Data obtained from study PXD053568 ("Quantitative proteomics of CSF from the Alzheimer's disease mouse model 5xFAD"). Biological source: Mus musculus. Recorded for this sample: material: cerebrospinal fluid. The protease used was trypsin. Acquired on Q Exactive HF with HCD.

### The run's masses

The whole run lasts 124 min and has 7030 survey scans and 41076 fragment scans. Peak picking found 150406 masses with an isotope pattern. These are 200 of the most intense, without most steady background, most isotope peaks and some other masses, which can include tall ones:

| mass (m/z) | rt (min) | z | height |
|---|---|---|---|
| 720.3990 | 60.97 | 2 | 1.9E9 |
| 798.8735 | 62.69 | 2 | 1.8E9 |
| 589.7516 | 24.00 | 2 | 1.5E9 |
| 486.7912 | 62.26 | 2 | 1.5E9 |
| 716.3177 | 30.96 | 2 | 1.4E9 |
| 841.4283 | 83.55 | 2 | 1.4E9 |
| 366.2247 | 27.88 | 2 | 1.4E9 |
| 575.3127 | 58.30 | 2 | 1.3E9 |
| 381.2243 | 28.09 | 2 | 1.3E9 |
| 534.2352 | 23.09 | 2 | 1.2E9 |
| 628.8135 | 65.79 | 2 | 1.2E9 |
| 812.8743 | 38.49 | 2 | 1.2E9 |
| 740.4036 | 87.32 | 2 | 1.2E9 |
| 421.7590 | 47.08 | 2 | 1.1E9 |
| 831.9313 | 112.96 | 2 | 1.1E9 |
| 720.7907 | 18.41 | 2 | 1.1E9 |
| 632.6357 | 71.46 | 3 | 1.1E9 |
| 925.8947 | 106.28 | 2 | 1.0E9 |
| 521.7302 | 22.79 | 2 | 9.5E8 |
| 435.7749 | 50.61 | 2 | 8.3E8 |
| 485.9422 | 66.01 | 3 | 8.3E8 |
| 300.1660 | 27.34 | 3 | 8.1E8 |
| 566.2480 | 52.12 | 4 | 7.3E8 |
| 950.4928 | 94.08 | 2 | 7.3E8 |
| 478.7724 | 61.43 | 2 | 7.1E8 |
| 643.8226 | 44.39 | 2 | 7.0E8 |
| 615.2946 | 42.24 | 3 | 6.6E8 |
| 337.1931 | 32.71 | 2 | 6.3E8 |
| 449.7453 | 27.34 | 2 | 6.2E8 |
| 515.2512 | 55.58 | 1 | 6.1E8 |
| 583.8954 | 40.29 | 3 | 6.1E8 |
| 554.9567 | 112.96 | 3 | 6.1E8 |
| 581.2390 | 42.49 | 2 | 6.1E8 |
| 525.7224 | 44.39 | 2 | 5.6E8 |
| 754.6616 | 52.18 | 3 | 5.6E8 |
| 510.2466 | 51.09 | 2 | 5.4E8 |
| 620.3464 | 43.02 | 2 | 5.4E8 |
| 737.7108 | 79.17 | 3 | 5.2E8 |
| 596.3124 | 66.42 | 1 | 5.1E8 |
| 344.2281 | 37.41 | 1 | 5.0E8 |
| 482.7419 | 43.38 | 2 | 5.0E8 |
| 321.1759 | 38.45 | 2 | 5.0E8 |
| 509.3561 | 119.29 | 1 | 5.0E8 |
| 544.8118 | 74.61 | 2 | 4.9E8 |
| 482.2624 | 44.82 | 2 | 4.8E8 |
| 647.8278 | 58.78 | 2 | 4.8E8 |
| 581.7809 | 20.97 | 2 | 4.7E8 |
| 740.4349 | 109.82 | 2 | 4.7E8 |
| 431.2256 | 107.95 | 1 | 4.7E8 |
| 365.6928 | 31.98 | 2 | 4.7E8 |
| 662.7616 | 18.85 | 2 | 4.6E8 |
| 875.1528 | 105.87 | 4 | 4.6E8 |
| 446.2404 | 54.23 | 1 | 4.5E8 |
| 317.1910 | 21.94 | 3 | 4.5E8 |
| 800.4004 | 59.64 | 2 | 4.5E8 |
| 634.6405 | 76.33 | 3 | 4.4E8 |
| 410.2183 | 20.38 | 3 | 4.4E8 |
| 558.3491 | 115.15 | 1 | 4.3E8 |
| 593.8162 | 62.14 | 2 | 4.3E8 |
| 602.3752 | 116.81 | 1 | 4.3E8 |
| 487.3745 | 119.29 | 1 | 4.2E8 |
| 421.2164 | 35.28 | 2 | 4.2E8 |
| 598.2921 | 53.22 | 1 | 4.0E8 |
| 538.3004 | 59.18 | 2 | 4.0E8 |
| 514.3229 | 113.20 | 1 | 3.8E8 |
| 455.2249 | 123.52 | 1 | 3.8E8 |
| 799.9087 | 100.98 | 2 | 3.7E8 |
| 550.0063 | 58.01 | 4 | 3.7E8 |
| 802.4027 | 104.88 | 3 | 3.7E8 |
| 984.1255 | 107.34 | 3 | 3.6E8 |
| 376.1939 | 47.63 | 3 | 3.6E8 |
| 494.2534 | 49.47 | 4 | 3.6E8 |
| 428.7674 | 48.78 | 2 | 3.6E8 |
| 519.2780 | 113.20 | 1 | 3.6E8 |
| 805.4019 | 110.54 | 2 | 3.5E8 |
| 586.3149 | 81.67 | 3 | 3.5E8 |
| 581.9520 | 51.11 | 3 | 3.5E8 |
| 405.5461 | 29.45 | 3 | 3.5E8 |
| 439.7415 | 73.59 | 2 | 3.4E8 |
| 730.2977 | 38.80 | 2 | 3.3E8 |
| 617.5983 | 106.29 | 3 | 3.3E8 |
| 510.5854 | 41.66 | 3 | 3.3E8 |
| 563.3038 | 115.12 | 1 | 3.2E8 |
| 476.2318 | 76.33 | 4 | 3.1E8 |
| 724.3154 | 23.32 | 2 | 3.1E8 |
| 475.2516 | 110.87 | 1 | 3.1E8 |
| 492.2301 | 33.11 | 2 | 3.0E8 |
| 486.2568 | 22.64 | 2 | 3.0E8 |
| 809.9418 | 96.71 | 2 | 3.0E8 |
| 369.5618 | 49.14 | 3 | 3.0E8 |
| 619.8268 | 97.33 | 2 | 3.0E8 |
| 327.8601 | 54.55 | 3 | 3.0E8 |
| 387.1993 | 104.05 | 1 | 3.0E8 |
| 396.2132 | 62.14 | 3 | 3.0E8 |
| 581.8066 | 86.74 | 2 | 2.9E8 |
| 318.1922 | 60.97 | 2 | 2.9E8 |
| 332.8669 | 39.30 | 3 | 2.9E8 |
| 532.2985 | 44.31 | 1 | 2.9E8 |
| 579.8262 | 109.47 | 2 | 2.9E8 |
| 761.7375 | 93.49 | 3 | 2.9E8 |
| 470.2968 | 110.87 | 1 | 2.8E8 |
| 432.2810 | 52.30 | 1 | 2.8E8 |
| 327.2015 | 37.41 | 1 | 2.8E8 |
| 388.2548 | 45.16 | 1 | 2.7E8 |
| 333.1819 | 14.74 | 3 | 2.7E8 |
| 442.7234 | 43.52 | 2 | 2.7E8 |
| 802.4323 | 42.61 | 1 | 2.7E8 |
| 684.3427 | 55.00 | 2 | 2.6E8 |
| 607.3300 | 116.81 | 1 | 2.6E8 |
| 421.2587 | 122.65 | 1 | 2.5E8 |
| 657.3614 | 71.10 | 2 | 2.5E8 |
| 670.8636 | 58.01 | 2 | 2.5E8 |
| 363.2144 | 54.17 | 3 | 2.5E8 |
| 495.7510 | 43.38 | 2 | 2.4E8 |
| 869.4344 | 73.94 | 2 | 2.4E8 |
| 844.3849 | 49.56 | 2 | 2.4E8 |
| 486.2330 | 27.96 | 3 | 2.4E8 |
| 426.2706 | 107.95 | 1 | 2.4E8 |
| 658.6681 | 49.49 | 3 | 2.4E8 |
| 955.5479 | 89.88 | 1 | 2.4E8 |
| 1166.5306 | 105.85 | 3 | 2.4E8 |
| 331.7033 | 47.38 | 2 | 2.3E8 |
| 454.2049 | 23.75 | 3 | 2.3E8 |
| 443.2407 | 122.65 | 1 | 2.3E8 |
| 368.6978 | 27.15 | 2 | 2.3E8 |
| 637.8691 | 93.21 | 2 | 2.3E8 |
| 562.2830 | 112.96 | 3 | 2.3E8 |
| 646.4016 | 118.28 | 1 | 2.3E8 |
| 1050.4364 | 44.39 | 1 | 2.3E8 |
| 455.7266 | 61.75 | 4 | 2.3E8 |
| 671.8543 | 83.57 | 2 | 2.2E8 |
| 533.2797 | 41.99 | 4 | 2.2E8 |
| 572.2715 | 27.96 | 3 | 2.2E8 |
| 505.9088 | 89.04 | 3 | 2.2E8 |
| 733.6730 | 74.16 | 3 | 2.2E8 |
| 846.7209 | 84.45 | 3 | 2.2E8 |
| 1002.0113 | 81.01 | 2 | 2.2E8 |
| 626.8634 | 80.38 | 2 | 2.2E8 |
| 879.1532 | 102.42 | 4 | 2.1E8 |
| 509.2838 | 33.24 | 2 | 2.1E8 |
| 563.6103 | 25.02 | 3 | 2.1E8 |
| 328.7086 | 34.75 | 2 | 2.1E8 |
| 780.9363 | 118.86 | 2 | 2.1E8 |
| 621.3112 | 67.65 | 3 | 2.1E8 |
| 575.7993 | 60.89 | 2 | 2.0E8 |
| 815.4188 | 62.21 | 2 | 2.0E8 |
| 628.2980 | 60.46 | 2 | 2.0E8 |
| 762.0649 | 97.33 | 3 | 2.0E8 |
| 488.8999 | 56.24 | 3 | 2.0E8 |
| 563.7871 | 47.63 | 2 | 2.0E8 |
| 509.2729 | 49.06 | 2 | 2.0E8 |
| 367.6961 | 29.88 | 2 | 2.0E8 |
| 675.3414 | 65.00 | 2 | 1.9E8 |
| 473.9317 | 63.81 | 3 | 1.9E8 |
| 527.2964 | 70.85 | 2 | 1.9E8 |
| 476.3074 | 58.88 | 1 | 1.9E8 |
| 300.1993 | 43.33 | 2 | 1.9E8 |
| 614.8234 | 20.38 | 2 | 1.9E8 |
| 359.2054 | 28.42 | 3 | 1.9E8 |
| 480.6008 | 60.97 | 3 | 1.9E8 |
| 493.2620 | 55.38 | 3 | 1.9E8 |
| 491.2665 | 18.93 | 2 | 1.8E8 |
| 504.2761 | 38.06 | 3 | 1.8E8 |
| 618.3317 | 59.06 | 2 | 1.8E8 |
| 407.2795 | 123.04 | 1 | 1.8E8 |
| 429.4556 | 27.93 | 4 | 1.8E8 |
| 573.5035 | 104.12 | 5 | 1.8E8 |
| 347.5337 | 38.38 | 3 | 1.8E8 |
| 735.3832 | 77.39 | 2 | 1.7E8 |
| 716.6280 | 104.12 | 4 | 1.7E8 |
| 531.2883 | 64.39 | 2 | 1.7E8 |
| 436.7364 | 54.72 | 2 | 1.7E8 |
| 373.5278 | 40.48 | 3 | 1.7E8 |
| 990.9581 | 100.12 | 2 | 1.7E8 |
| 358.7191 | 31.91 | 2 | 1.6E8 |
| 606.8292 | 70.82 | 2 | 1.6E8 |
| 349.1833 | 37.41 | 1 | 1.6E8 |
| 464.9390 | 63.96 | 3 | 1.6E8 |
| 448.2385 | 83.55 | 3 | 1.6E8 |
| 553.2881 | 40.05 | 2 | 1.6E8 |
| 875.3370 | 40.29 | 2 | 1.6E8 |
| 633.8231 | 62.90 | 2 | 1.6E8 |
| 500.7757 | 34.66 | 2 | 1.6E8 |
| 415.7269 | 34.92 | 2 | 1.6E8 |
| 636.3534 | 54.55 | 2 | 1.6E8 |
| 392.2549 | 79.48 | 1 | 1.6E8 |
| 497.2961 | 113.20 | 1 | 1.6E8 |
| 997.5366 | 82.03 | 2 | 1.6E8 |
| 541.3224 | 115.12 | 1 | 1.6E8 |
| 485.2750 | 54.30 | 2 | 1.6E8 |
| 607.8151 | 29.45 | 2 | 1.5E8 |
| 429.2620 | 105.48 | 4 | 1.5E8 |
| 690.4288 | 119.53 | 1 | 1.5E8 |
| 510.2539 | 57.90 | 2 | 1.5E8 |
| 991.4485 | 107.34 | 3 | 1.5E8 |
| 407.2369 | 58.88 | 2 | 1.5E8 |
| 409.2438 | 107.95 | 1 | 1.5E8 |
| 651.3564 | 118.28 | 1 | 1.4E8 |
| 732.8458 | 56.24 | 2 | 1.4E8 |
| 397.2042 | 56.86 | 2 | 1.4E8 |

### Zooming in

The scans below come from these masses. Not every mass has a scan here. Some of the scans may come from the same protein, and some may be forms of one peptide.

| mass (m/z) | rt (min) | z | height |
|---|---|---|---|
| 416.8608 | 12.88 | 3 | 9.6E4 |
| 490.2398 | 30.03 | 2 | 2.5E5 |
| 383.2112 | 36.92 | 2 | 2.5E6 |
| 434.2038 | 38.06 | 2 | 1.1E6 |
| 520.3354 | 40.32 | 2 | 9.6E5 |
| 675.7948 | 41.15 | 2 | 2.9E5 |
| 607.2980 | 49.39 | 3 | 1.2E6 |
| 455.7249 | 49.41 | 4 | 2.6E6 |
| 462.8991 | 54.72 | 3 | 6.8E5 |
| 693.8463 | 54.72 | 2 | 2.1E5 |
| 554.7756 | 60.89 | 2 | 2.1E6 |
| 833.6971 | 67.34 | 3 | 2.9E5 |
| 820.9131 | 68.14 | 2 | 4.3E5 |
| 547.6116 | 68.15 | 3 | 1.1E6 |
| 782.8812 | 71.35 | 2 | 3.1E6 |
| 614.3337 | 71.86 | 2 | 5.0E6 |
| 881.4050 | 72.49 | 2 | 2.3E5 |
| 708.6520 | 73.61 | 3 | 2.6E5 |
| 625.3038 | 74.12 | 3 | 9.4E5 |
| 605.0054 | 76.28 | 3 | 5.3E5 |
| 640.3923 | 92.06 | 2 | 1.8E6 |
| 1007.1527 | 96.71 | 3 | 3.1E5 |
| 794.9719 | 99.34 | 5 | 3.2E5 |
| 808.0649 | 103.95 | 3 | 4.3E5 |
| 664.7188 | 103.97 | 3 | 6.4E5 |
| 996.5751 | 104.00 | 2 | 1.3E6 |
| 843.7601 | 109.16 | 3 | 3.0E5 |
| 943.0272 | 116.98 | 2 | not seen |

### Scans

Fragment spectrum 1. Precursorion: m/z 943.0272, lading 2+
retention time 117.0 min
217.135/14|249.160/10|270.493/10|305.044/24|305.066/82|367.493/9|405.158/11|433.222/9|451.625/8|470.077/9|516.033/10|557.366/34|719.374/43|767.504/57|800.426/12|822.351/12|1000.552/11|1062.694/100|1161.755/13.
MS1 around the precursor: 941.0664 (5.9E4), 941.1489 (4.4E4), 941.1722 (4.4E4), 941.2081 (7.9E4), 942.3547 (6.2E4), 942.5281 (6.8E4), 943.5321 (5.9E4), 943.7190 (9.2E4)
Best candidate: GFGGPFC[Carbamidomethyl]VPVVPLPSILK selected as M+1
Posterior probability: 60%
Other candidates: another sequence or form (prob. 40%)
Annotation:
557.366: y5
767.504: y7
1062.694: y10
1161.755: y11
405.158: internal PFC[Carbamidomethyl]

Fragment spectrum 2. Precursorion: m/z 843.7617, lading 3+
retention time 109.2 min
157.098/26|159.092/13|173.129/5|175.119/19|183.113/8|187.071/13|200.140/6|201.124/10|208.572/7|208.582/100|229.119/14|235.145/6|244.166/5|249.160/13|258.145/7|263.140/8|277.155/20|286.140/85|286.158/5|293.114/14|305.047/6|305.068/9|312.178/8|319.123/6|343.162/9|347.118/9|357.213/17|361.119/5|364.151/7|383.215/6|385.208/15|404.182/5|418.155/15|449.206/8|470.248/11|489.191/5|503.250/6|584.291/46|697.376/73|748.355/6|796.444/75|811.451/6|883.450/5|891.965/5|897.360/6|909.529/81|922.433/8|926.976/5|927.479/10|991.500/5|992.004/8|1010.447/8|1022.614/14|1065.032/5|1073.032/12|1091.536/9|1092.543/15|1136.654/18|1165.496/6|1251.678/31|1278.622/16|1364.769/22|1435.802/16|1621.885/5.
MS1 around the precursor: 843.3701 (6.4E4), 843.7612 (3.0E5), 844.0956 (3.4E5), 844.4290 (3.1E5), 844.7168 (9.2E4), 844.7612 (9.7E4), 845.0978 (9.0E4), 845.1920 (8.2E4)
Best candidate: VGEVYEAC[Carbamidomethyl]WALDNILVINSAHR
Posterior probability: 99%
Annotation:
175.119: y1
312.178: y2
383.215: y3
470.248: y4
584.291: y5
697.376: y6
796.444: y7
909.529: y8
1022.614: y9
1136.654: y10
1251.678: y11
1364.769: y12
1435.802: y13
1621.885: y14
811.451: y14^2
926.976: y16^2
991.500: y17^2
1073.032: y18^2
157.098: b2
286.140: b3
385.208: b4
748.355: b7
1165.496: b10
258.145: a3
357.213: a4
187.071: internal GE
201.124: internal EV-28
229.119: internal EV
235.145: internal VY-28
263.140: internal VY
293.114: internal YE
319.123: internal C[Carbamidomethyl]W-28
343.162: internal LDN
347.118: internal C[Carbamidomethyl]W
361.119: internal EAC[Carbamidomethyl]
364.151: internal YEA
418.155: internal AC[Carbamidomethyl]W
449.206: internal GEVY
489.191: internal AC[Carbamidomethyl]WA
159.092: Imm-W
927.479: y16^2 13C
992.004: y17^2 13C

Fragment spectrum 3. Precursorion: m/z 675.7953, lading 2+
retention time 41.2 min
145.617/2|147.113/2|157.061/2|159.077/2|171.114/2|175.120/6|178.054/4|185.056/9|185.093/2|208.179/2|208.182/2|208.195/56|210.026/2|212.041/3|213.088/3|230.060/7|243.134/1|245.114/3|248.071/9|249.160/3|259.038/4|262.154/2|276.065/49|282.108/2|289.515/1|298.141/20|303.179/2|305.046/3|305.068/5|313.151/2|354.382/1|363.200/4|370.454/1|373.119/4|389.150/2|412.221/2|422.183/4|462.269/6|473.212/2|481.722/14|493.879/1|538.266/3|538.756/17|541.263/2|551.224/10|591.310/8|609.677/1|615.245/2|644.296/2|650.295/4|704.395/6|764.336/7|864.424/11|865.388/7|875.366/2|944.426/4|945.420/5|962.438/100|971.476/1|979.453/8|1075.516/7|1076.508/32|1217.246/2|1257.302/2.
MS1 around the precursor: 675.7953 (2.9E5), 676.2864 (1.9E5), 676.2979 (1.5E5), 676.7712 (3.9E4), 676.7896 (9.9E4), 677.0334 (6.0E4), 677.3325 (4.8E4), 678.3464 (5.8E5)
Best candidate: DC[Carbamidomethyl]LPTNVEC[Carbamidomethyl]SR
Posterior probability: 99%
Annotation:
175.120: y1
262.154: y2
422.183: y3
551.224: y4
650.295: y5
764.336: y6
865.388: y7
962.438: y8
481.722: y8^2
1075.516: y9
538.266: y9^2
276.065: b2
389.150: b3
944.426: y8-18
945.420: y8-17
473.212: y8-17^2
248.071: a2
313.151: internal PTN
412.221: internal PTNV
541.263: internal PTNVE

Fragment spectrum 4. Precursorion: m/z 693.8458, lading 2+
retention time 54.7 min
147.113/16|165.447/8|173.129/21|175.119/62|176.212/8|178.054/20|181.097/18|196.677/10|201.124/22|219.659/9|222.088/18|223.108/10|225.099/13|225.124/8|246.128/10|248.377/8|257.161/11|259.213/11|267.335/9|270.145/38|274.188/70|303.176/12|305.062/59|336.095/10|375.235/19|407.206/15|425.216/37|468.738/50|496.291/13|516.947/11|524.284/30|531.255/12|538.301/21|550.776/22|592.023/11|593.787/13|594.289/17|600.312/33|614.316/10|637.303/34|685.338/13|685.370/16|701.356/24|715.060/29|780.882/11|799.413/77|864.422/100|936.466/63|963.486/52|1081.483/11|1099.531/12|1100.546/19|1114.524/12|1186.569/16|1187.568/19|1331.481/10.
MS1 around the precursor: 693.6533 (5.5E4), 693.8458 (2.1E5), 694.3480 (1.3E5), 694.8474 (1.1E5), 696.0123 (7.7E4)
Best candidate: LSSYHNFYSIR
Posterior probability: 99%
Annotation:
175.119: y1
375.235: y3
538.301: y4
685.370: y5
799.413: y6
936.466: y7
468.738: y7^2
1099.531: y8
1186.569: y9
593.787: y9^2
637.303: y10^2
201.124: b2
270.145: b3-18
1081.483: b9-18
173.129: a2
685.338: prec-17^2
594.289: y9^2 13C
1187.568: y9 13C

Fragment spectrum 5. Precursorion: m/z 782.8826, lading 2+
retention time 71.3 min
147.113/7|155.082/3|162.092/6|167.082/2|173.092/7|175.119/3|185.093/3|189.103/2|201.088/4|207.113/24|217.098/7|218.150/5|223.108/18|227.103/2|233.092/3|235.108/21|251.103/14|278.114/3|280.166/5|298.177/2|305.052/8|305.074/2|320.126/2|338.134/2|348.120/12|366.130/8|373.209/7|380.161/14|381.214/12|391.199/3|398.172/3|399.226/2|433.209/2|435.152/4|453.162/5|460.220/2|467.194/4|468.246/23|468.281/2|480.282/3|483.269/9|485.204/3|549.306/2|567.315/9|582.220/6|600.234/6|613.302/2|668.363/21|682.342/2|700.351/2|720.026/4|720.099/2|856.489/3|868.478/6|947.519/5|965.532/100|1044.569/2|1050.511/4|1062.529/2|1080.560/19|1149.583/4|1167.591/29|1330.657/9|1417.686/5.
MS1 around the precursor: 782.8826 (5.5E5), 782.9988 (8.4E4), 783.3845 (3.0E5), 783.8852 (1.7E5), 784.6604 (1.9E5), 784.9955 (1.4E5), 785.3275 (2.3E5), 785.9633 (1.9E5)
Best candidate: FSYSDPSITVSYAK
Posterior probability: 99%
Annotation:
147.113: y1
218.150: y2
381.214: y3
468.246: y4
567.315: y5
668.363: y6
868.478: y8
965.532: y9
483.269: y9^2
1080.560: y10
1167.591: y11
1330.657: y12
1417.686: y13
235.108: b2
398.172: b3
485.204: b4
600.234: b5
549.306: y5-18
947.519: y9-18
1149.583: y11-18
217.098: b2-18
380.161: b3-18
467.194: b4-18
582.220: b5-18
207.113: a2
167.082: internal PS-18
185.093: internal PS
223.108: internal SY-28
233.092: internal SY-18
251.103: internal SY
280.166: internal PSI-18
298.177: internal PSI
320.126: internal SYS-18
338.134: internal SYS
348.120: internal YSD-18
366.130: internal YSD
399.226: internal PSIT
453.162: internal SYSD

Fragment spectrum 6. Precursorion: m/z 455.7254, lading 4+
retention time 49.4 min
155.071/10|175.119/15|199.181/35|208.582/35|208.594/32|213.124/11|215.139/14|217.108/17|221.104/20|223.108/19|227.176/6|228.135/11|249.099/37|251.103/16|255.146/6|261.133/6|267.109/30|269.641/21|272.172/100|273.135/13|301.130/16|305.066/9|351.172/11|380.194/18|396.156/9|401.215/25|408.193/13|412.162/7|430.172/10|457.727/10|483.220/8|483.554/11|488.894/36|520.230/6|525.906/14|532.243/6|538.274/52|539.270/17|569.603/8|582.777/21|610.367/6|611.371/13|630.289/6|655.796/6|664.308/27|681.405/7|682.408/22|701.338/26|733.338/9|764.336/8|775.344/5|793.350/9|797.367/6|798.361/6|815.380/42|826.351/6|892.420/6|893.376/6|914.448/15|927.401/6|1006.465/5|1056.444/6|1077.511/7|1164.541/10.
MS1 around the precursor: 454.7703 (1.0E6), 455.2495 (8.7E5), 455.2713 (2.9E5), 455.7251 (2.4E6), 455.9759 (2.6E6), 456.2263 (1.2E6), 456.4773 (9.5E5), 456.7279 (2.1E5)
Best candidate: LLEHYSYVNYHEPR
Posterior probability: 99%
Annotation:
175.119: y1
272.172: y2
401.215: y3
538.274: y4
269.641: y4^2
701.338: y5
351.172: y5^2
815.380: y6
408.193: y6^2
914.448: y7
457.727: y7^2
1077.511: y8
1164.541: y9
582.777: y9^2
664.308: y10^2
488.894: y11^3
569.603: y13^3
227.176: b2
255.146: y2-17
798.361: y6-17
655.796: y10-17^2
199.181: a2
223.108: internal YS-28
249.099: internal EH-18
251.103: internal YS
267.109: internal EH
273.135: internal HY-28
301.130: internal HY
380.194: internal LEH
412.162: internal EHY-18
430.172: internal EHY

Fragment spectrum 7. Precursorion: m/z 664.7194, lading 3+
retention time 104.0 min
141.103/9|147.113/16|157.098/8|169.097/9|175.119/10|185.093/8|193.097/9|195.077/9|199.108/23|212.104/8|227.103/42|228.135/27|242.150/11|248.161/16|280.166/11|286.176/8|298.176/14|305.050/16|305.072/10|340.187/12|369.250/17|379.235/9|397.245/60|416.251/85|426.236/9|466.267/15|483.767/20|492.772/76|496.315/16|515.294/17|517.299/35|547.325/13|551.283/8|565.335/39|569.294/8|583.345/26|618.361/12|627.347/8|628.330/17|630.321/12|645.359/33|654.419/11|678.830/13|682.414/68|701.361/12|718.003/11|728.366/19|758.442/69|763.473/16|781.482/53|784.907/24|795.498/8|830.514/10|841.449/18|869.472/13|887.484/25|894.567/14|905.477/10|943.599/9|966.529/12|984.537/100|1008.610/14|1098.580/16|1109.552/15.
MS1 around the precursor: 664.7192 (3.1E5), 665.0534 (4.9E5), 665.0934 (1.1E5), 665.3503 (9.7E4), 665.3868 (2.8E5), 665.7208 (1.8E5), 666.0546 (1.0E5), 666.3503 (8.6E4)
Best candidate: VPSLVSVVINPELQTPATK
Posterior probability: 99%
Annotation:
147.113: y1
248.161: y2
416.251: y4
517.299: y5
645.359: y6
758.442: y7
887.484: y8
984.537: y9
492.772: y9^2
1098.580: y10
397.245: b4
496.315: b5
583.345: b6
682.414: b7
781.482: b8
894.567: b9
1008.610: b10
627.347: y6-18
628.330: y6-17
869.472: y8-18
966.529: y9-18
483.767: y9-18^2
379.235: b4-18
565.335: b6-18
763.473: b8-18
369.250: a4
654.419: a7
141.103: internal PA-28
157.098: internal PS-28
169.097: internal PA
185.093: internal PS
199.108: internal TP
212.104: internal NP
227.103: internal PE
228.135: internal IN
242.150: internal LQ
280.166: internal PSL-18
286.176: internal VSV
298.176: internal PSL
340.187: internal PEL
569.294: internal PELQT

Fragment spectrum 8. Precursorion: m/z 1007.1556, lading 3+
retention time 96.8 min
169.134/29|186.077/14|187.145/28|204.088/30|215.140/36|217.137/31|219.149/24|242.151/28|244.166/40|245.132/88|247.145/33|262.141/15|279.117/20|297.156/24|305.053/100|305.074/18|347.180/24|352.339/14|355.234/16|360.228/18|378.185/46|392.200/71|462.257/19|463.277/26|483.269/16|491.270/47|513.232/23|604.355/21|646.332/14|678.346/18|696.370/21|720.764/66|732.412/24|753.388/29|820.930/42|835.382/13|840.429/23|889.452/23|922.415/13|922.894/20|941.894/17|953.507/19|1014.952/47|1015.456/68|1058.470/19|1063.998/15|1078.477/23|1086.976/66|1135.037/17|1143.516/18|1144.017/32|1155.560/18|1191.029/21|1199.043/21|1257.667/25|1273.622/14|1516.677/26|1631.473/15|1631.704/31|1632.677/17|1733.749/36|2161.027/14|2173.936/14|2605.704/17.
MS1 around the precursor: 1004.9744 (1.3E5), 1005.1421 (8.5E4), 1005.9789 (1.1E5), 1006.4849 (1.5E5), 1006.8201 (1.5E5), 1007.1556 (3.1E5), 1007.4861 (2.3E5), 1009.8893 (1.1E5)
Best candidate: IMFVLQIGSPAQTDSC[Carbamidomethyl]NSDLSGPHTVDK selected as M+2
Posterior probability: 99%
Annotation:
262.141: y2
462.257: y4
696.370: y6
753.388: y7
840.429: y8
953.507: y9
1155.560: y11
1516.677: y14
1631.704: y15
1014.952: y19^2
1058.470: y20^2
1086.976: y21^2
1143.516: y22^2
245.132: b2
392.200: b3
491.270: b4
604.355: b5
732.412: b6
1199.043: y23-17^2
217.137: a2
463.277: a4
297.156: internal PAQ
355.234: internal LQI
360.228: internal FVL
378.185: internal MFV
513.232: internal PAQTD
1015.456: y19^2 13C
1144.017: y22^2 13C

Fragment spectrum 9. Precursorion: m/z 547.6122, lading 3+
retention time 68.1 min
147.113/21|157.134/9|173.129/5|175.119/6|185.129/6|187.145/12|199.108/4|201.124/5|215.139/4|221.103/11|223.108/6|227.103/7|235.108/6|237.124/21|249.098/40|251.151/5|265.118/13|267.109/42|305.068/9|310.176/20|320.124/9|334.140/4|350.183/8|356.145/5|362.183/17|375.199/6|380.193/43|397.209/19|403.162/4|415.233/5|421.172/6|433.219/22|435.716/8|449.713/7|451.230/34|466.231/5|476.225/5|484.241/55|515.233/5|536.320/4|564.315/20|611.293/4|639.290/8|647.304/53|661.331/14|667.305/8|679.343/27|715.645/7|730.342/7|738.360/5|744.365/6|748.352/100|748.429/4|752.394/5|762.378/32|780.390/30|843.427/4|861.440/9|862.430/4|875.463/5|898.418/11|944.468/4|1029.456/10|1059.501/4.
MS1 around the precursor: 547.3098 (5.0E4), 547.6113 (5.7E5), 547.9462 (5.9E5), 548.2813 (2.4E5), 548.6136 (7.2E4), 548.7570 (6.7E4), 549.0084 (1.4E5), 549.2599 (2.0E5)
Best candidate: EHIALDTLTYSSYK
Posterior probability: 99%
Annotation:
147.113: y1
310.176: y2
397.209: y3
199.108: y3^2
484.241: y4
647.304: y5
748.352: y6
861.440: y7
267.109: b2
380.193: b3
451.230: b4
564.315: b5
679.343: b6
780.390: b7
466.231: y4-18
730.342: y6-18
843.427: y7-18
944.468: y8-18
1059.501: y9-18
249.098: b2-18
362.183: b3-18
433.219: b4-18
661.331: b6-18
762.378: b7-18
875.463: b8-18
536.320: a5
752.394: a7
157.134: internal IA-28
185.129: internal IA
187.145: internal TL-28
215.139: internal TL
237.124: internal TY-28
251.151: internal HI
265.118: internal TY

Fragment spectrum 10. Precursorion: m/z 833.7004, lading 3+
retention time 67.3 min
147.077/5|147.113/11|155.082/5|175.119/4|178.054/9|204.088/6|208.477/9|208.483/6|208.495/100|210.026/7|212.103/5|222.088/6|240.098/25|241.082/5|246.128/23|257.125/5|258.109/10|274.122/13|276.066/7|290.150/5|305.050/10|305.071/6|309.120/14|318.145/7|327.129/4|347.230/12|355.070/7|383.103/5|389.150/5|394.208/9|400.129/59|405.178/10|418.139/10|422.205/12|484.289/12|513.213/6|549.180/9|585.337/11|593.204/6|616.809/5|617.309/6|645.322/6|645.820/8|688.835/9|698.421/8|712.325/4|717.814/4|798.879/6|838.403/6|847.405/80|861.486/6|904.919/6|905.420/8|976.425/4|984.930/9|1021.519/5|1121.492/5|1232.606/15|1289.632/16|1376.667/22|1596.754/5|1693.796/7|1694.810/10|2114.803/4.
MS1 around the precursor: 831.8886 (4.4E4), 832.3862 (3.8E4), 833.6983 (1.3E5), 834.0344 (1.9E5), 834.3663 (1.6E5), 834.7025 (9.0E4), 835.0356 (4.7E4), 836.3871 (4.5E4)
Best candidate: EQC[Carbamidomethyl]IC[Carbamidomethyl]DPGYSGPNC[Carbamidomethyl]YLTHSLK
Posterior probability: 99%
Annotation:
147.113: y1
347.230: y3
484.289: y4
585.337: y5
698.421: y6
861.486: y7
1021.519: y8
1232.606: y10
616.809: y10^2
1289.632: y11
645.322: y11^2
1376.667: y12
688.835: y12^2
1596.754: y14
798.879: y14^2
1693.796: y15
847.405: y15^2
904.919: y16^2
984.930: y17^2
1121.492: y19^2
258.109: b2
418.139: b3
838.403: y15-18^2
976.425: y17-17^2
240.098: b2-18
241.082: b2-17
400.129: b3-18
513.213: b4-18
155.082: internal PG
212.103: internal PN
246.128: internal C[Carbamidomethyl]I-28
274.122: internal C[Carbamidomethyl]I
276.066: internal C[Carbamidomethyl]D
318.145: internal PGY
389.150: internal IC[Carbamidomethyl]D
405.178: internal PGYS
549.180: internal C[Carbamidomethyl]IC[Carbamidomethyl]D
617.309: y10^2 13C
645.820: y11^2 13C
905.420: y16^2 13C
1694.810: y15 13C

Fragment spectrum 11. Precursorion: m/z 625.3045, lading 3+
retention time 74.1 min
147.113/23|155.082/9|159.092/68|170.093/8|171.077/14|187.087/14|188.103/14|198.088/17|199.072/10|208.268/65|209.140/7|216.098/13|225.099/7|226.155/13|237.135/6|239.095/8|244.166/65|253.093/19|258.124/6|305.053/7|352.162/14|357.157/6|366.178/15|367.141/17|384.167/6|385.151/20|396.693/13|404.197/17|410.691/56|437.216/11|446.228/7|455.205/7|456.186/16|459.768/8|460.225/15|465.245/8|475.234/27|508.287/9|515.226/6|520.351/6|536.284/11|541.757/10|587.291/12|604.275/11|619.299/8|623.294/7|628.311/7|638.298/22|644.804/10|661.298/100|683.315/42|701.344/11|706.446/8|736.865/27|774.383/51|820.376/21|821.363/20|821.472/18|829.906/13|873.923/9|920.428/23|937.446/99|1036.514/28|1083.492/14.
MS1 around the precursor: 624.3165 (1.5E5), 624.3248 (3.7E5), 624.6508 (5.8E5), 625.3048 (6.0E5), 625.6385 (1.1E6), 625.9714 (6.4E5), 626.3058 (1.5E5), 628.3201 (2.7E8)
Best candidate: QSWAIDHVYIGEAC[Carbamidomethyl]PK
Posterior probability: 99%
Annotation:
147.113: y1
244.166: y2
404.197: y3
475.234: y4
604.275: y5
661.298: y6
774.383: y7
1036.514: y9
587.291: y10^2
644.804: y11^2
701.344: y12^2
736.865: y13^2
829.906: y14^2
216.098: b2
937.446: b8
226.155: y2-18
198.088: b2-18
199.072: b2-17
384.167: b3-18
385.151: b3-17
455.205: b4-18
456.186: b4-17
683.315: b6-18
820.376: b7-18
821.363: b7-17
410.691: b7-18^2
920.428: b8-17
460.225: b8-18^2
1083.492: b9-17
541.757: b9-18^2
188.103: a2
619.299: prec-18^3
209.140: internal HV-28
225.099: internal DH-28
237.135: internal HV
253.093: internal DH
258.124: internal WA
352.162: internal DHV
366.178: internal IDH
437.216: internal AIDH
465.245: internal IDHV
515.226: internal DHVY
159.092: Imm-W

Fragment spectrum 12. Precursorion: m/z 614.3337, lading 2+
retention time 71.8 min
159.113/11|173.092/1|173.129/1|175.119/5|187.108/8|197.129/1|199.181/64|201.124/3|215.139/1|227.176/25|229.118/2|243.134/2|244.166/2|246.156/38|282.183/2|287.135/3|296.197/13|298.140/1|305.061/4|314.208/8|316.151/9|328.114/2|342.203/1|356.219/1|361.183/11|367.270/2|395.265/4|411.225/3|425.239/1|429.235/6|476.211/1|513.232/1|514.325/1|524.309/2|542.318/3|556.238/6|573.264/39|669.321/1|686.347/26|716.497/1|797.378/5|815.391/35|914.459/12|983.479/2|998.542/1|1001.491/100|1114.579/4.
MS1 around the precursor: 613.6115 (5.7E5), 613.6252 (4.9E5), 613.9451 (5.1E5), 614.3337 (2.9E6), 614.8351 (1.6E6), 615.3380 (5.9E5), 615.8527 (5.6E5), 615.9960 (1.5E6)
Best candidate: IISVELPDDAR
Posterior probability: 99%
Annotation:
175.119: y1
246.156: y2
361.183: y3
476.211: y4
573.264: y5
287.135: y5^2
686.347: y6
815.391: y7
914.459: y8
1001.491: y9
1114.579: y10
227.176: b2
314.208: b3
542.318: b5
556.238: y5-17
669.321: y6-17
797.378: y7-18
983.479: y9-18
296.197: b3-18
395.265: b4-18
524.309: b5-18
199.181: a2
514.325: a5
159.113: internal SV-28
173.129: internal IS-28
187.108: internal SV
201.124: internal IS
215.139: internal EL-28
229.118: internal VE
243.134: internal EL
298.140: internal SVE-18
316.151: internal SVE
328.114: internal PDD
342.203: internal VEL
429.235: internal ISVE

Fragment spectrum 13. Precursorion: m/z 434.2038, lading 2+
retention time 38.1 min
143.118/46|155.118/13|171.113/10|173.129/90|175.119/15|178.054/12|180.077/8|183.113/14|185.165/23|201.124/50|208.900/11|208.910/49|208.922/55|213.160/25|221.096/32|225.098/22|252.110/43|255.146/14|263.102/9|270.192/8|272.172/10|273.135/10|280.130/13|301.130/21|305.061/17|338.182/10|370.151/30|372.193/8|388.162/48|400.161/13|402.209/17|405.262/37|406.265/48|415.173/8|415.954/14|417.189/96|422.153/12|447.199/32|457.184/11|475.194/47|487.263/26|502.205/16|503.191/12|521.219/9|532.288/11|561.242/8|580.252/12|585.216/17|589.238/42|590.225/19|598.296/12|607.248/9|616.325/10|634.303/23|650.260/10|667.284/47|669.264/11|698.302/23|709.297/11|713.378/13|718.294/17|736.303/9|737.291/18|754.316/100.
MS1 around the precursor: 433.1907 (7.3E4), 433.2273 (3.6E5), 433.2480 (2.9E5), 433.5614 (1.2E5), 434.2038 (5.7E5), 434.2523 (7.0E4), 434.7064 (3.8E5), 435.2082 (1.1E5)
Against scan 4, the neutral mass is about 519.28 Da lighter. The peaks in common include scan 4's b2. Shifted by that mass: scan 4's y6 to 280.130 (y2 here), y7 to 417.189 (y3 here), y8 to 580.252 (y4 here), y9 to 667.284 (y5 here).
Best candidate: LSSYHNF
Posterior probability: 99%
Annotation:
280.130: y2
417.189: y3
580.252: y4
667.284: y5
754.316: y6
201.124: b2
263.102: y2-17
400.161: y3-17
650.260: y5-17
736.303: y6-18
737.291: y6-17
183.113: b2-18
173.129: a2
370.151: internal SYH-18
388.162: internal SYH
415.173: internal YHN
475.194: internal SSYH
502.205: internal SYHN

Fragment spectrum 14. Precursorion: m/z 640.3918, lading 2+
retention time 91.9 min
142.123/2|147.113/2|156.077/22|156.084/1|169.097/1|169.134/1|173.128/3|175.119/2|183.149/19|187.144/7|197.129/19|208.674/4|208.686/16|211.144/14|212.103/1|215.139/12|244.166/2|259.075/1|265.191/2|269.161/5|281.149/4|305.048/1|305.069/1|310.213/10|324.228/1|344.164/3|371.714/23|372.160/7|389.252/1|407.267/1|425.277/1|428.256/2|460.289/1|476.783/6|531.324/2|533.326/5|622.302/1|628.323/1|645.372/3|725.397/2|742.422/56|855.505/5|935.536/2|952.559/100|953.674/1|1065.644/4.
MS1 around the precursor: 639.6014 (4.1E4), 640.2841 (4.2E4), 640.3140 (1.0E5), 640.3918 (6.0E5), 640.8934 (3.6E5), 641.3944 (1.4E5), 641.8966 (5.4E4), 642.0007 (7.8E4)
Best candidate: ITIPLPNAALTR
Posterior probability: 99%
Annotation:
175.119: y1
389.252: y3
460.289: y4
531.324: y5
645.372: y6
742.422: y7
371.714: y7^2
855.505: y8
428.256: y8^2
952.559: y9
476.783: y9^2
1065.644: y10
533.326: y10^2
215.139: b2
425.277: b4
725.397: y7-17
935.536: y9-17
197.129: b2-18
310.213: b3-18
407.267: b4-18
187.144: a2
183.149: internal IP-28
211.144: internal IP
212.103: internal PN
324.228: internal IPL

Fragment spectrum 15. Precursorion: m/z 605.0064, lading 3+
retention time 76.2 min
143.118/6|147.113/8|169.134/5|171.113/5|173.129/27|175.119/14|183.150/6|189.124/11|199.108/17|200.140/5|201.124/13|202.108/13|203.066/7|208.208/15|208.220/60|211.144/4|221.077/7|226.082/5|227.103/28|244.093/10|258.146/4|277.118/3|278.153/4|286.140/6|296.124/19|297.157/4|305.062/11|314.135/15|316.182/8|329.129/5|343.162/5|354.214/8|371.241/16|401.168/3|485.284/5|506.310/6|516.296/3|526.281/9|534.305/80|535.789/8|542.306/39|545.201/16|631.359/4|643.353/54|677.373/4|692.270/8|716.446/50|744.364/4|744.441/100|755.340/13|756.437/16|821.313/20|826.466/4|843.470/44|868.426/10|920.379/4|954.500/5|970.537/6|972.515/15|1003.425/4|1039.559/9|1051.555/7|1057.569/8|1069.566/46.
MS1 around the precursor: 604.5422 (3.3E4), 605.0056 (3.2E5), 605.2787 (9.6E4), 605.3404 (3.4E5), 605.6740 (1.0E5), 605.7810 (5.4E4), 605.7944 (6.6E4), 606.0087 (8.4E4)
Best candidate: RITYPLPESLTGNPVR
Posterior probability: 99%
Annotation:
175.119: y1
485.284: y4
542.306: y5
643.353: y6
756.437: y7
843.470: y8
972.515: y9
1069.566: y10
371.241: b3
534.305: b4
631.359: b5
316.182: b5^2
744.441: b6
970.537: b8
1057.569: b9
954.500: y9-18
1051.555: y10-18
526.281: y10-18^2
354.214: b3-17
516.296: b4-18
1039.559: b9-18
506.310: a4
716.446: a6
173.129: internal SL-28
183.150: internal PL-28
199.108: internal PE-28
201.124: internal SL
211.144: internal PL
227.103: internal PE
296.124: internal PES-18
314.135: internal PES

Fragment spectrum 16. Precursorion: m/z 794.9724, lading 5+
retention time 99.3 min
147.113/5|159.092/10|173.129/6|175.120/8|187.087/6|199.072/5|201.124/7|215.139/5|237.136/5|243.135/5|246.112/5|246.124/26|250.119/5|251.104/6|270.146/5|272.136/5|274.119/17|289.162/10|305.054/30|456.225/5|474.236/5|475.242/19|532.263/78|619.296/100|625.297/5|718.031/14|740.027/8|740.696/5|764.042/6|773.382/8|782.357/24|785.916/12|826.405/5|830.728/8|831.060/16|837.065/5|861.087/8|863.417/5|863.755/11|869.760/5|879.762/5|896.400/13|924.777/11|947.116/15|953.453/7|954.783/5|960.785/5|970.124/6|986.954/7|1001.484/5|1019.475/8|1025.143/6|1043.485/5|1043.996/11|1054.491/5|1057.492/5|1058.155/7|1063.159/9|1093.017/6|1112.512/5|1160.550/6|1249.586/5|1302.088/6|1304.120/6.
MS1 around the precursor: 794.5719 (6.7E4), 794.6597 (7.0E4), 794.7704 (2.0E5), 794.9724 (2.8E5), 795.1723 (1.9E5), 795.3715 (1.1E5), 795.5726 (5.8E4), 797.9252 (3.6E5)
Best candidate: SWSLLHTECLPEICAGPHLPHSTVYSSENYSGWNR
Posterior probability: 90%
Annotation:
175.120: y1
289.162: y2
475.242: y3
532.263: y4
619.296: y5
782.357: y6
896.400: y7
274.119: b2
474.236: b4
924.777: b25^3
272.136: y2-17
456.225: b4-18
246.124: a2
173.129: internal SL-28
201.124: internal SL
215.139: internal EI-28
243.135: internal EI
251.104: internal YS
159.092: Imm-W

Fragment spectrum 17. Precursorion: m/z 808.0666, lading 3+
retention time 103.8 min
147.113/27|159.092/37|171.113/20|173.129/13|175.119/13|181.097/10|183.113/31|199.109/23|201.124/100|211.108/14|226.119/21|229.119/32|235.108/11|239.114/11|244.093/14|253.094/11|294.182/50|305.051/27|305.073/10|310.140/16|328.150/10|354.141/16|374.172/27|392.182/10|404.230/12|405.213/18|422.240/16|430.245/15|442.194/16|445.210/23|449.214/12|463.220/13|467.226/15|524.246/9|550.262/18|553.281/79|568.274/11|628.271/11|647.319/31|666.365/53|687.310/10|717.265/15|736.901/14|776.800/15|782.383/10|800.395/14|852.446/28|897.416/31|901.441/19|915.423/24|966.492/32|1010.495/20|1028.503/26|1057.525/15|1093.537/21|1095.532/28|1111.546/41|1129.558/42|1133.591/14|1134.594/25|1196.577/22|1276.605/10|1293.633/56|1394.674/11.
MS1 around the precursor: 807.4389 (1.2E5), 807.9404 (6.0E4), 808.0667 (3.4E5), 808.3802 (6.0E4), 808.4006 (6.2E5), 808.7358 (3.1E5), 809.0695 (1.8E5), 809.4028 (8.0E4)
Best candidate: EVYAVTHDLTPTENWIMQFK
Posterior probability: 99%
Annotation:
147.113: y1
294.182: y2
422.240: y3
553.281: y4
666.365: y5
852.446: y6
966.492: y7
1095.532: y8
1196.577: y9
1293.633: y10
647.319: y10^2
1394.674: y11
229.119: b2
392.182: b3
463.220: b4
800.395: b7
915.423: b8
1028.503: b9
1129.558: b10
404.230: y3-18
405.213: y3-17
1276.605: y10-17
211.108: b2-18
374.172: b3-18
445.210: b4-18
782.383: b7-18
897.416: b8-18
449.214: b8-18^2
1010.495: b9-18
1111.546: b10-18
201.124: a2
171.113: internal AV
181.097: internal TP-18
199.109: internal TP
235.108: internal YA
239.114: internal TH
244.093: internal EN
253.094: internal HD
310.140: internal PTE-18
328.150: internal PTE
354.141: internal THD
442.194: internal PTEN
467.226: internal THDL
628.271: internal PTENW
159.092: Imm-W

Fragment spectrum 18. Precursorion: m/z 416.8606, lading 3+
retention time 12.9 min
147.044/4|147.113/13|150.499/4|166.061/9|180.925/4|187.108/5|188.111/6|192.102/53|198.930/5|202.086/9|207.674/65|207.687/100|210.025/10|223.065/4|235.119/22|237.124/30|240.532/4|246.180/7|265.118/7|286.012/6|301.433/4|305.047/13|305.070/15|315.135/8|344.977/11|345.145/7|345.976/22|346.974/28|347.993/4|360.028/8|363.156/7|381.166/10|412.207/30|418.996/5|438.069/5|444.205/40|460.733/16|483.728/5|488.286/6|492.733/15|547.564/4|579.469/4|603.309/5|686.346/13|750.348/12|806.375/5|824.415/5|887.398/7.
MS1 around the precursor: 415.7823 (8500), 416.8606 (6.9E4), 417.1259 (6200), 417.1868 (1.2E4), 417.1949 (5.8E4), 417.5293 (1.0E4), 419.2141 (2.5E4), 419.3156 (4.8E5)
Best candidate: YTPHM[Oxidation]DNQVK
Posterior probability: 99%
Annotation:
147.113: y1
246.180: y2
488.286: y4
603.309: y5
750.348: y6
887.398: y7
444.205: y7^2
492.733: y8^2
265.118: b2
686.346: y6-64
412.207: y7-64^2
460.733: y8-64^2
483.728: y8-18^2
237.124: a2

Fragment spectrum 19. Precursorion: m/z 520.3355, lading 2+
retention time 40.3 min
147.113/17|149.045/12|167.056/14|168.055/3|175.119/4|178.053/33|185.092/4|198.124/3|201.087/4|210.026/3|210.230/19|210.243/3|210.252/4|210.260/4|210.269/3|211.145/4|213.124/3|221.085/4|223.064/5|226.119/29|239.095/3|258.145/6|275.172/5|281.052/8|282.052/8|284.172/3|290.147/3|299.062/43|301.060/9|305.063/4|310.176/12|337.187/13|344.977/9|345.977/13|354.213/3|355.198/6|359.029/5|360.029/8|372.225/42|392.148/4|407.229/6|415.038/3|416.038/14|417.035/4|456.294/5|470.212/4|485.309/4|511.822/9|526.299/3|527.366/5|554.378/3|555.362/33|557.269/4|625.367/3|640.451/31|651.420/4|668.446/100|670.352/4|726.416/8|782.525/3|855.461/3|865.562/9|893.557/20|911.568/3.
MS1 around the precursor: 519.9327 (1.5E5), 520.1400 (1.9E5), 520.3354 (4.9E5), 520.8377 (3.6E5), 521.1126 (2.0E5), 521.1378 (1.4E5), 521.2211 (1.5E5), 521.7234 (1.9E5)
Best candidate: RVTVVLPQK
Posterior probability: 99%
Annotation:
147.113: y1
275.172: y2
372.225: y3
485.309: y4
456.294: b4
555.362: b5
668.446: b6
893.557: b8
258.145: y2-17
354.213: y3-18
355.198: y3-17
651.420: b6-17
527.366: a5
640.451: a6
865.562: a8
511.822: prec-17^2

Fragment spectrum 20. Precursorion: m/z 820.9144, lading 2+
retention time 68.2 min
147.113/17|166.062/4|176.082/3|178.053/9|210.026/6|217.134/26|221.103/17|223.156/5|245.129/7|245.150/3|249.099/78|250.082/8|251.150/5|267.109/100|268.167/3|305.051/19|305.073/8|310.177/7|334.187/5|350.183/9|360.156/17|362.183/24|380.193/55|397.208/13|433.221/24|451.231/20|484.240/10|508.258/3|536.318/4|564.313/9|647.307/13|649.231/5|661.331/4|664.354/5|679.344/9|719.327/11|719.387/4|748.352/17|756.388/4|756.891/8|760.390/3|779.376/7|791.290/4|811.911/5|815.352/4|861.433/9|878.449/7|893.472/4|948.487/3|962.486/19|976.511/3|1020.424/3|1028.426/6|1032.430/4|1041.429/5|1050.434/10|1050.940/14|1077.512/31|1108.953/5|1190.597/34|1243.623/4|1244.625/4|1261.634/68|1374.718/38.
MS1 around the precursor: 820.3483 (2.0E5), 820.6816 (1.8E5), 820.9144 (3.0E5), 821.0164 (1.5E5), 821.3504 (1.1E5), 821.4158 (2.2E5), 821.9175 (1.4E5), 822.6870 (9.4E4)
Same neutral mass as scan 9, at another charge and at about the same time. Shared peaks include that scan's b6, y1, y2, y3, y4, y5, y6 and y7.
Best candidate: EHIALDTLTYSSYK
Posterior probability: 99%
Annotation:
147.113: y1
310.177: y2
397.208: y3
484.240: y4
647.307: y5
748.352: y6
861.433: y7
962.486: y8
1077.512: y9
1190.597: y10
1261.634: y11
1374.718: y12
756.388: y13^2
267.109: b2
380.193: b3
451.231: b4
564.313: b5
679.344: b6
893.472: b8
1244.625: b11
1243.623: y11-18
249.099: b2-18
362.183: b3-18
433.221: b4-18
661.331: b6-18
976.511: b9-18
536.318: a5
811.911: prec-18^2
223.156: internal HI-28
251.150: internal HI

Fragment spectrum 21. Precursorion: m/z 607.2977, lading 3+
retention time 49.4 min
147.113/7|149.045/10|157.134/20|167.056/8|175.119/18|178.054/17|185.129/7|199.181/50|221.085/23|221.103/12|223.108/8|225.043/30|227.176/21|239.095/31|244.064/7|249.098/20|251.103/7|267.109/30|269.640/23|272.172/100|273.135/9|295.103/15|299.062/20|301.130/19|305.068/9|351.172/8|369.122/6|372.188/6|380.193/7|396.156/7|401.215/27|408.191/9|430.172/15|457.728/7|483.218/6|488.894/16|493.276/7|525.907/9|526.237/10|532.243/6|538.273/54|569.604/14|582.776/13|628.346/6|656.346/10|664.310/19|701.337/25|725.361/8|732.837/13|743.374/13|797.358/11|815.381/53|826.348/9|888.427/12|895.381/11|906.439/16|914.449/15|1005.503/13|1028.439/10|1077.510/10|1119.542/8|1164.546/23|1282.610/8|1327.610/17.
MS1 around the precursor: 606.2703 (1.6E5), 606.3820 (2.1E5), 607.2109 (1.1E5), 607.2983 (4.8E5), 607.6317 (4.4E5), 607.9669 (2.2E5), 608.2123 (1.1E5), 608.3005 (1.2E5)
Same neutral mass as scan 6, at another charge and at about the same time. The peaks in common include scan 6's y7, y7^2, y8, y9, y9^2, y10^2, y11^3 and y13^3.
Best candidate: LLEHYSYVNYHEPR
Posterior probability: 99%
Annotation:
175.119: y1
272.172: y2
401.215: y3
538.273: y4
269.640: y4^2
701.337: y5
351.172: y5^2
815.381: y6
408.191: y6^2
914.449: y7
457.728: y7^2
1077.510: y8
1164.546: y9
582.776: y9^2
1327.610: y10
664.310: y10^2
732.837: y11^2
488.894: y11^3
797.358: y12^2
569.604: y13^3
227.176: b2
493.276: b4
656.346: b5
743.374: b6
372.188: b6^2
906.439: b7
1005.503: b8
1119.542: b9
1282.610: b10
725.361: b6-18
888.427: b7-18
199.181: a2
628.346: a5
223.108: internal YS-28
249.098: internal EH-18
251.103: internal YS
267.109: internal EH
273.135: internal HY-28
301.130: internal HY
380.193: internal LEH
430.172: internal EHY

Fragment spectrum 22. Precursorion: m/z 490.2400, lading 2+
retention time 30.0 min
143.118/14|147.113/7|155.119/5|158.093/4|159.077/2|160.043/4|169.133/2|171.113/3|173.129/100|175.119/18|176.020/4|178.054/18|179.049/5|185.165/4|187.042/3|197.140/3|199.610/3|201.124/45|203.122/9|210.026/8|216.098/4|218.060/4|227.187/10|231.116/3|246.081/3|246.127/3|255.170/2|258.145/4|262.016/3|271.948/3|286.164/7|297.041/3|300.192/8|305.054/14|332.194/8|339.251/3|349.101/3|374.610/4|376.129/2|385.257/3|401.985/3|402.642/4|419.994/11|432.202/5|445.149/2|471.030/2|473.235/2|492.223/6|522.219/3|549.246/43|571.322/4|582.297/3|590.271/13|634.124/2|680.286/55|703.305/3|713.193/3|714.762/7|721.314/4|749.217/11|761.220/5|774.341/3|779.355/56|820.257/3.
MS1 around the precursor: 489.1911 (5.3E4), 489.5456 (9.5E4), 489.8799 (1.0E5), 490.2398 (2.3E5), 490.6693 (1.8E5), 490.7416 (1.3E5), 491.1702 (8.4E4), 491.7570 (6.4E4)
Best candidate: SLVMGC[Carbamidomethyl]GQK
Posterior probability: 99%
Annotation:
147.113: y1
332.194: y3
492.223: y4
549.246: y5
680.286: y6
779.355: y7
201.124: b2
300.192: b3
258.145: y2-17
173.129: a2
203.122: internal VM-28
218.060: internal GC[Carbamidomethyl]
231.116: internal VM
349.101: internal MGC[Carbamidomethyl]

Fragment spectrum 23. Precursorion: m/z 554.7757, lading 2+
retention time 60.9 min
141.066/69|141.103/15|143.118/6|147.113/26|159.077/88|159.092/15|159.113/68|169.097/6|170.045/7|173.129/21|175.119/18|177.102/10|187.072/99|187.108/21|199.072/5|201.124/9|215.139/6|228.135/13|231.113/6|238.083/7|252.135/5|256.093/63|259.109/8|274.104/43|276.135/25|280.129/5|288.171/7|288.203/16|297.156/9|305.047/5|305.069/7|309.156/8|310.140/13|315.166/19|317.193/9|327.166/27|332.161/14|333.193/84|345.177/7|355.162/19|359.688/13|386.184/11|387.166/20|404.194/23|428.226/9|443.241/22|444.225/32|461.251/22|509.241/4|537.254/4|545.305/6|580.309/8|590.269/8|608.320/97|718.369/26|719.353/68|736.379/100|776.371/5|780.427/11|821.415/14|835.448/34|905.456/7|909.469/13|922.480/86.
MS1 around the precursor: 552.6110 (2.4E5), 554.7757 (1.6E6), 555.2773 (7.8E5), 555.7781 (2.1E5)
Best candidate: GESVQFQWK
Posterior probability: 99%
Annotation:
147.113: y1
333.193: y2
461.251: y3
608.320: y4
736.379: y5
835.448: y6
922.480: y7
187.072: b2
274.104: b3
443.241: y3-18
444.225: y3-17
719.353: y5-17
905.456: y7-17
256.093: b3-18
355.162: b4-18
159.077: a2
159.113: internal SV-28
169.097: internal SV-18
187.108: internal SV
228.135: internal VQ
276.135: internal QF
297.156: internal SVQ-18
315.166: internal SVQ
404.194: internal QFQ
590.269: internal QFQW
159.092: Imm-W

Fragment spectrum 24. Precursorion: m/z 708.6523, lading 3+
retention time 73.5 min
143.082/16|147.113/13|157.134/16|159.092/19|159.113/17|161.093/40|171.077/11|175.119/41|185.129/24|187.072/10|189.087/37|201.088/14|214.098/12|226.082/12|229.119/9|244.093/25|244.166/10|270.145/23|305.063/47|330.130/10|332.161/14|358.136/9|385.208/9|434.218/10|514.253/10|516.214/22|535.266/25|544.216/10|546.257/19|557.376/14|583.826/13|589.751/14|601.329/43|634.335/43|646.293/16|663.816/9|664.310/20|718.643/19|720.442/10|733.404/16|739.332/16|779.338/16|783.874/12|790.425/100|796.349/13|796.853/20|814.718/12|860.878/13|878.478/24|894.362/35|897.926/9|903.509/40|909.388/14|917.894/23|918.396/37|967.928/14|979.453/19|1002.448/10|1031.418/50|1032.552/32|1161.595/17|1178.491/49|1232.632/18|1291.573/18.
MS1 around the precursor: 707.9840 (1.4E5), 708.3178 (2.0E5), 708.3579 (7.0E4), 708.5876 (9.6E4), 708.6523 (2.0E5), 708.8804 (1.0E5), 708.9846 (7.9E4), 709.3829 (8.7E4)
Best candidate: TSVNENWLFHDDC[Carbamidomethyl]TVER selected as M+2
Posterior probability: 98%
Annotation:
175.119: y1
664.310: y5
779.338: y6
894.362: y7
1031.418: y8
516.214: y8^2
1178.491: y9
589.751: y9^2
1291.573: y10
646.293: y10^2
739.332: y11^2
796.349: y12^2
860.878: y13^2
917.894: y14^2
189.087: b2
909.388: y14-17^2
171.077: b2-18
270.145: b3-18
161.093: a2
358.136: internal NEN
544.216: internal NENW
159.092: Imm-W
796.853: y12^2 13C
918.396: y14^2 13C

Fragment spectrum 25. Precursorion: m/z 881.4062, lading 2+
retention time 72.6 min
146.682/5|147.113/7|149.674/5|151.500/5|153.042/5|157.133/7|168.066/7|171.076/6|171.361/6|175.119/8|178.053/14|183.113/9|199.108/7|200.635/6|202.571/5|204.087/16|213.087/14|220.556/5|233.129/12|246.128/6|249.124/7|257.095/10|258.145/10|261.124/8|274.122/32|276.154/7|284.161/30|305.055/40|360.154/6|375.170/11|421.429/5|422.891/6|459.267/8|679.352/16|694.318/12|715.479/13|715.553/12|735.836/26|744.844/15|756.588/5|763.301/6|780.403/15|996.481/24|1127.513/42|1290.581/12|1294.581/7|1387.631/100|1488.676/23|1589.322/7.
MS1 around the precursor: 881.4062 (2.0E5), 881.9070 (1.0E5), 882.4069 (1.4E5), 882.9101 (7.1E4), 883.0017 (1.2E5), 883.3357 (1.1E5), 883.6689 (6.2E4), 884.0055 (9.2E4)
Best candidate: LC[Carbamidomethyl]TPYMDTTGYGNLR
Posterior probability: 99%
Annotation:
175.119: y1
459.267: y4
679.352: y6
780.403: y7
996.481: y9
1127.513: y10
1290.581: y11
1387.631: y12
694.318: y12^2
1488.676: y13
744.844: y13^2
274.122: b2
375.170: b3
735.836: y13-18^2
246.128: a2
199.108: internal TP
233.129: internal PY-28
261.124: internal PY

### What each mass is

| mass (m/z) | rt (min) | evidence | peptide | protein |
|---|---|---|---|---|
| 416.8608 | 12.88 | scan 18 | YTPHM[Oxidation]DNQVK | Reln |
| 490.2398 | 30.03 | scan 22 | SLVMGC[Carbamidomethyl]GQK | Reln |
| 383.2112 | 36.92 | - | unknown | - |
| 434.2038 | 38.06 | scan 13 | LSSYHNF | Reln |
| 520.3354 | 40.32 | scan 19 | RVTVVLPQK | Reln |
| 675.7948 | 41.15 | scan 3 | DC[Carbamidomethyl]LPTNVEC[Carbamidomethyl]SR | Reln |
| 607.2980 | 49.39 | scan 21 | LLEHYSYVNYHEPR | Reln |
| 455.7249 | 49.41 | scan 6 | LLEHYSYVNYHEPR | Reln |
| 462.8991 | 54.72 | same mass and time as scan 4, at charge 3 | LSSYHNFYSIR | Reln |
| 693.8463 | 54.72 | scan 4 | LSSYHNFYSIR | Reln |
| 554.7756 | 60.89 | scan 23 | GESVQFQWK | Reln |
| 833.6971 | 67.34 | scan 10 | EQC[Carbamidomethyl]IC[Carbamidomethyl]DPGYSGPNC[Carbamidomethyl]YLTHSLK | Reln |
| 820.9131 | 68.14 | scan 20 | EHIALDTLTYSSYK | Reln |
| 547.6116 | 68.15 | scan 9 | EHIALDTLTYSSYK | Reln |
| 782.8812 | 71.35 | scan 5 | FSYSDPSITVSYAK | Reln |
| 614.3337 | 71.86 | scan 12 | IISVELPDDAR | Reln |
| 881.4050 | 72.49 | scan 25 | LC[Carbamidomethyl]TPYMDTTGYGNLR | Reln |
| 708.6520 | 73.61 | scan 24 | TSVNENWLFHDDC[Carbamidomethyl]TVER selected as M+2 | Reln |
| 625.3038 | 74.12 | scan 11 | QSWAIDHVYIGEAC[Carbamidomethyl]PK | Reln |
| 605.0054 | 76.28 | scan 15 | RITYPLPESLTGNPVR | Reln |
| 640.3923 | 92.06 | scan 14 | ITIPLPNAALTR | Reln |
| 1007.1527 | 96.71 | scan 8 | IMFVLQIGSPAQTDSC[Carbamidomethyl]NSDLSGPHTVDK selected as M+2 | Reln |
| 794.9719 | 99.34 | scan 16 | SWSLLHTECLPEICAGPHLPHSTVYSSENYSGWNR | Reln |
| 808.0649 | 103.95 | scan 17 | EVYAVTHDLTPTENWIMQFK | Reln |
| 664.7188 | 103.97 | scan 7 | VPSLVSVVINPELQTPATK | Reln |
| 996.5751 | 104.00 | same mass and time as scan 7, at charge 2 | VPSLVSVVINPELQTPATK | Reln |
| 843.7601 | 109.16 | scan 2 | VGEVYEAC[Carbamidomethyl]WALDNILVINSAHR | Reln |
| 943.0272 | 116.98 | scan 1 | GFGGPFC[Carbamidomethyl]VPVVPLPSILK selected as M+1 (uncertain) | Reln, if the peptide is right |

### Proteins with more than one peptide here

- Scans 2, 3, 4, 5, 6, 7, 8, 9, 10, 11, 12, 13, 14, 15, 16, 17, 18, 19, 20, 21, 22, 23, 24 and 25: 22 peptides of Reelin (Reln, Q60841). These scans cover residues 276-289, 322-330, 336-357, 462-476, 506-538, 601-647, 721-731, 810-834, 932-950, 994-1002, 2414-2424, 2706-2722, 2740-2759, 2819-2834, 2870-2890, 3219-3234 and 3331-3358 of its 3461 residues. Scan 1 may belong here too.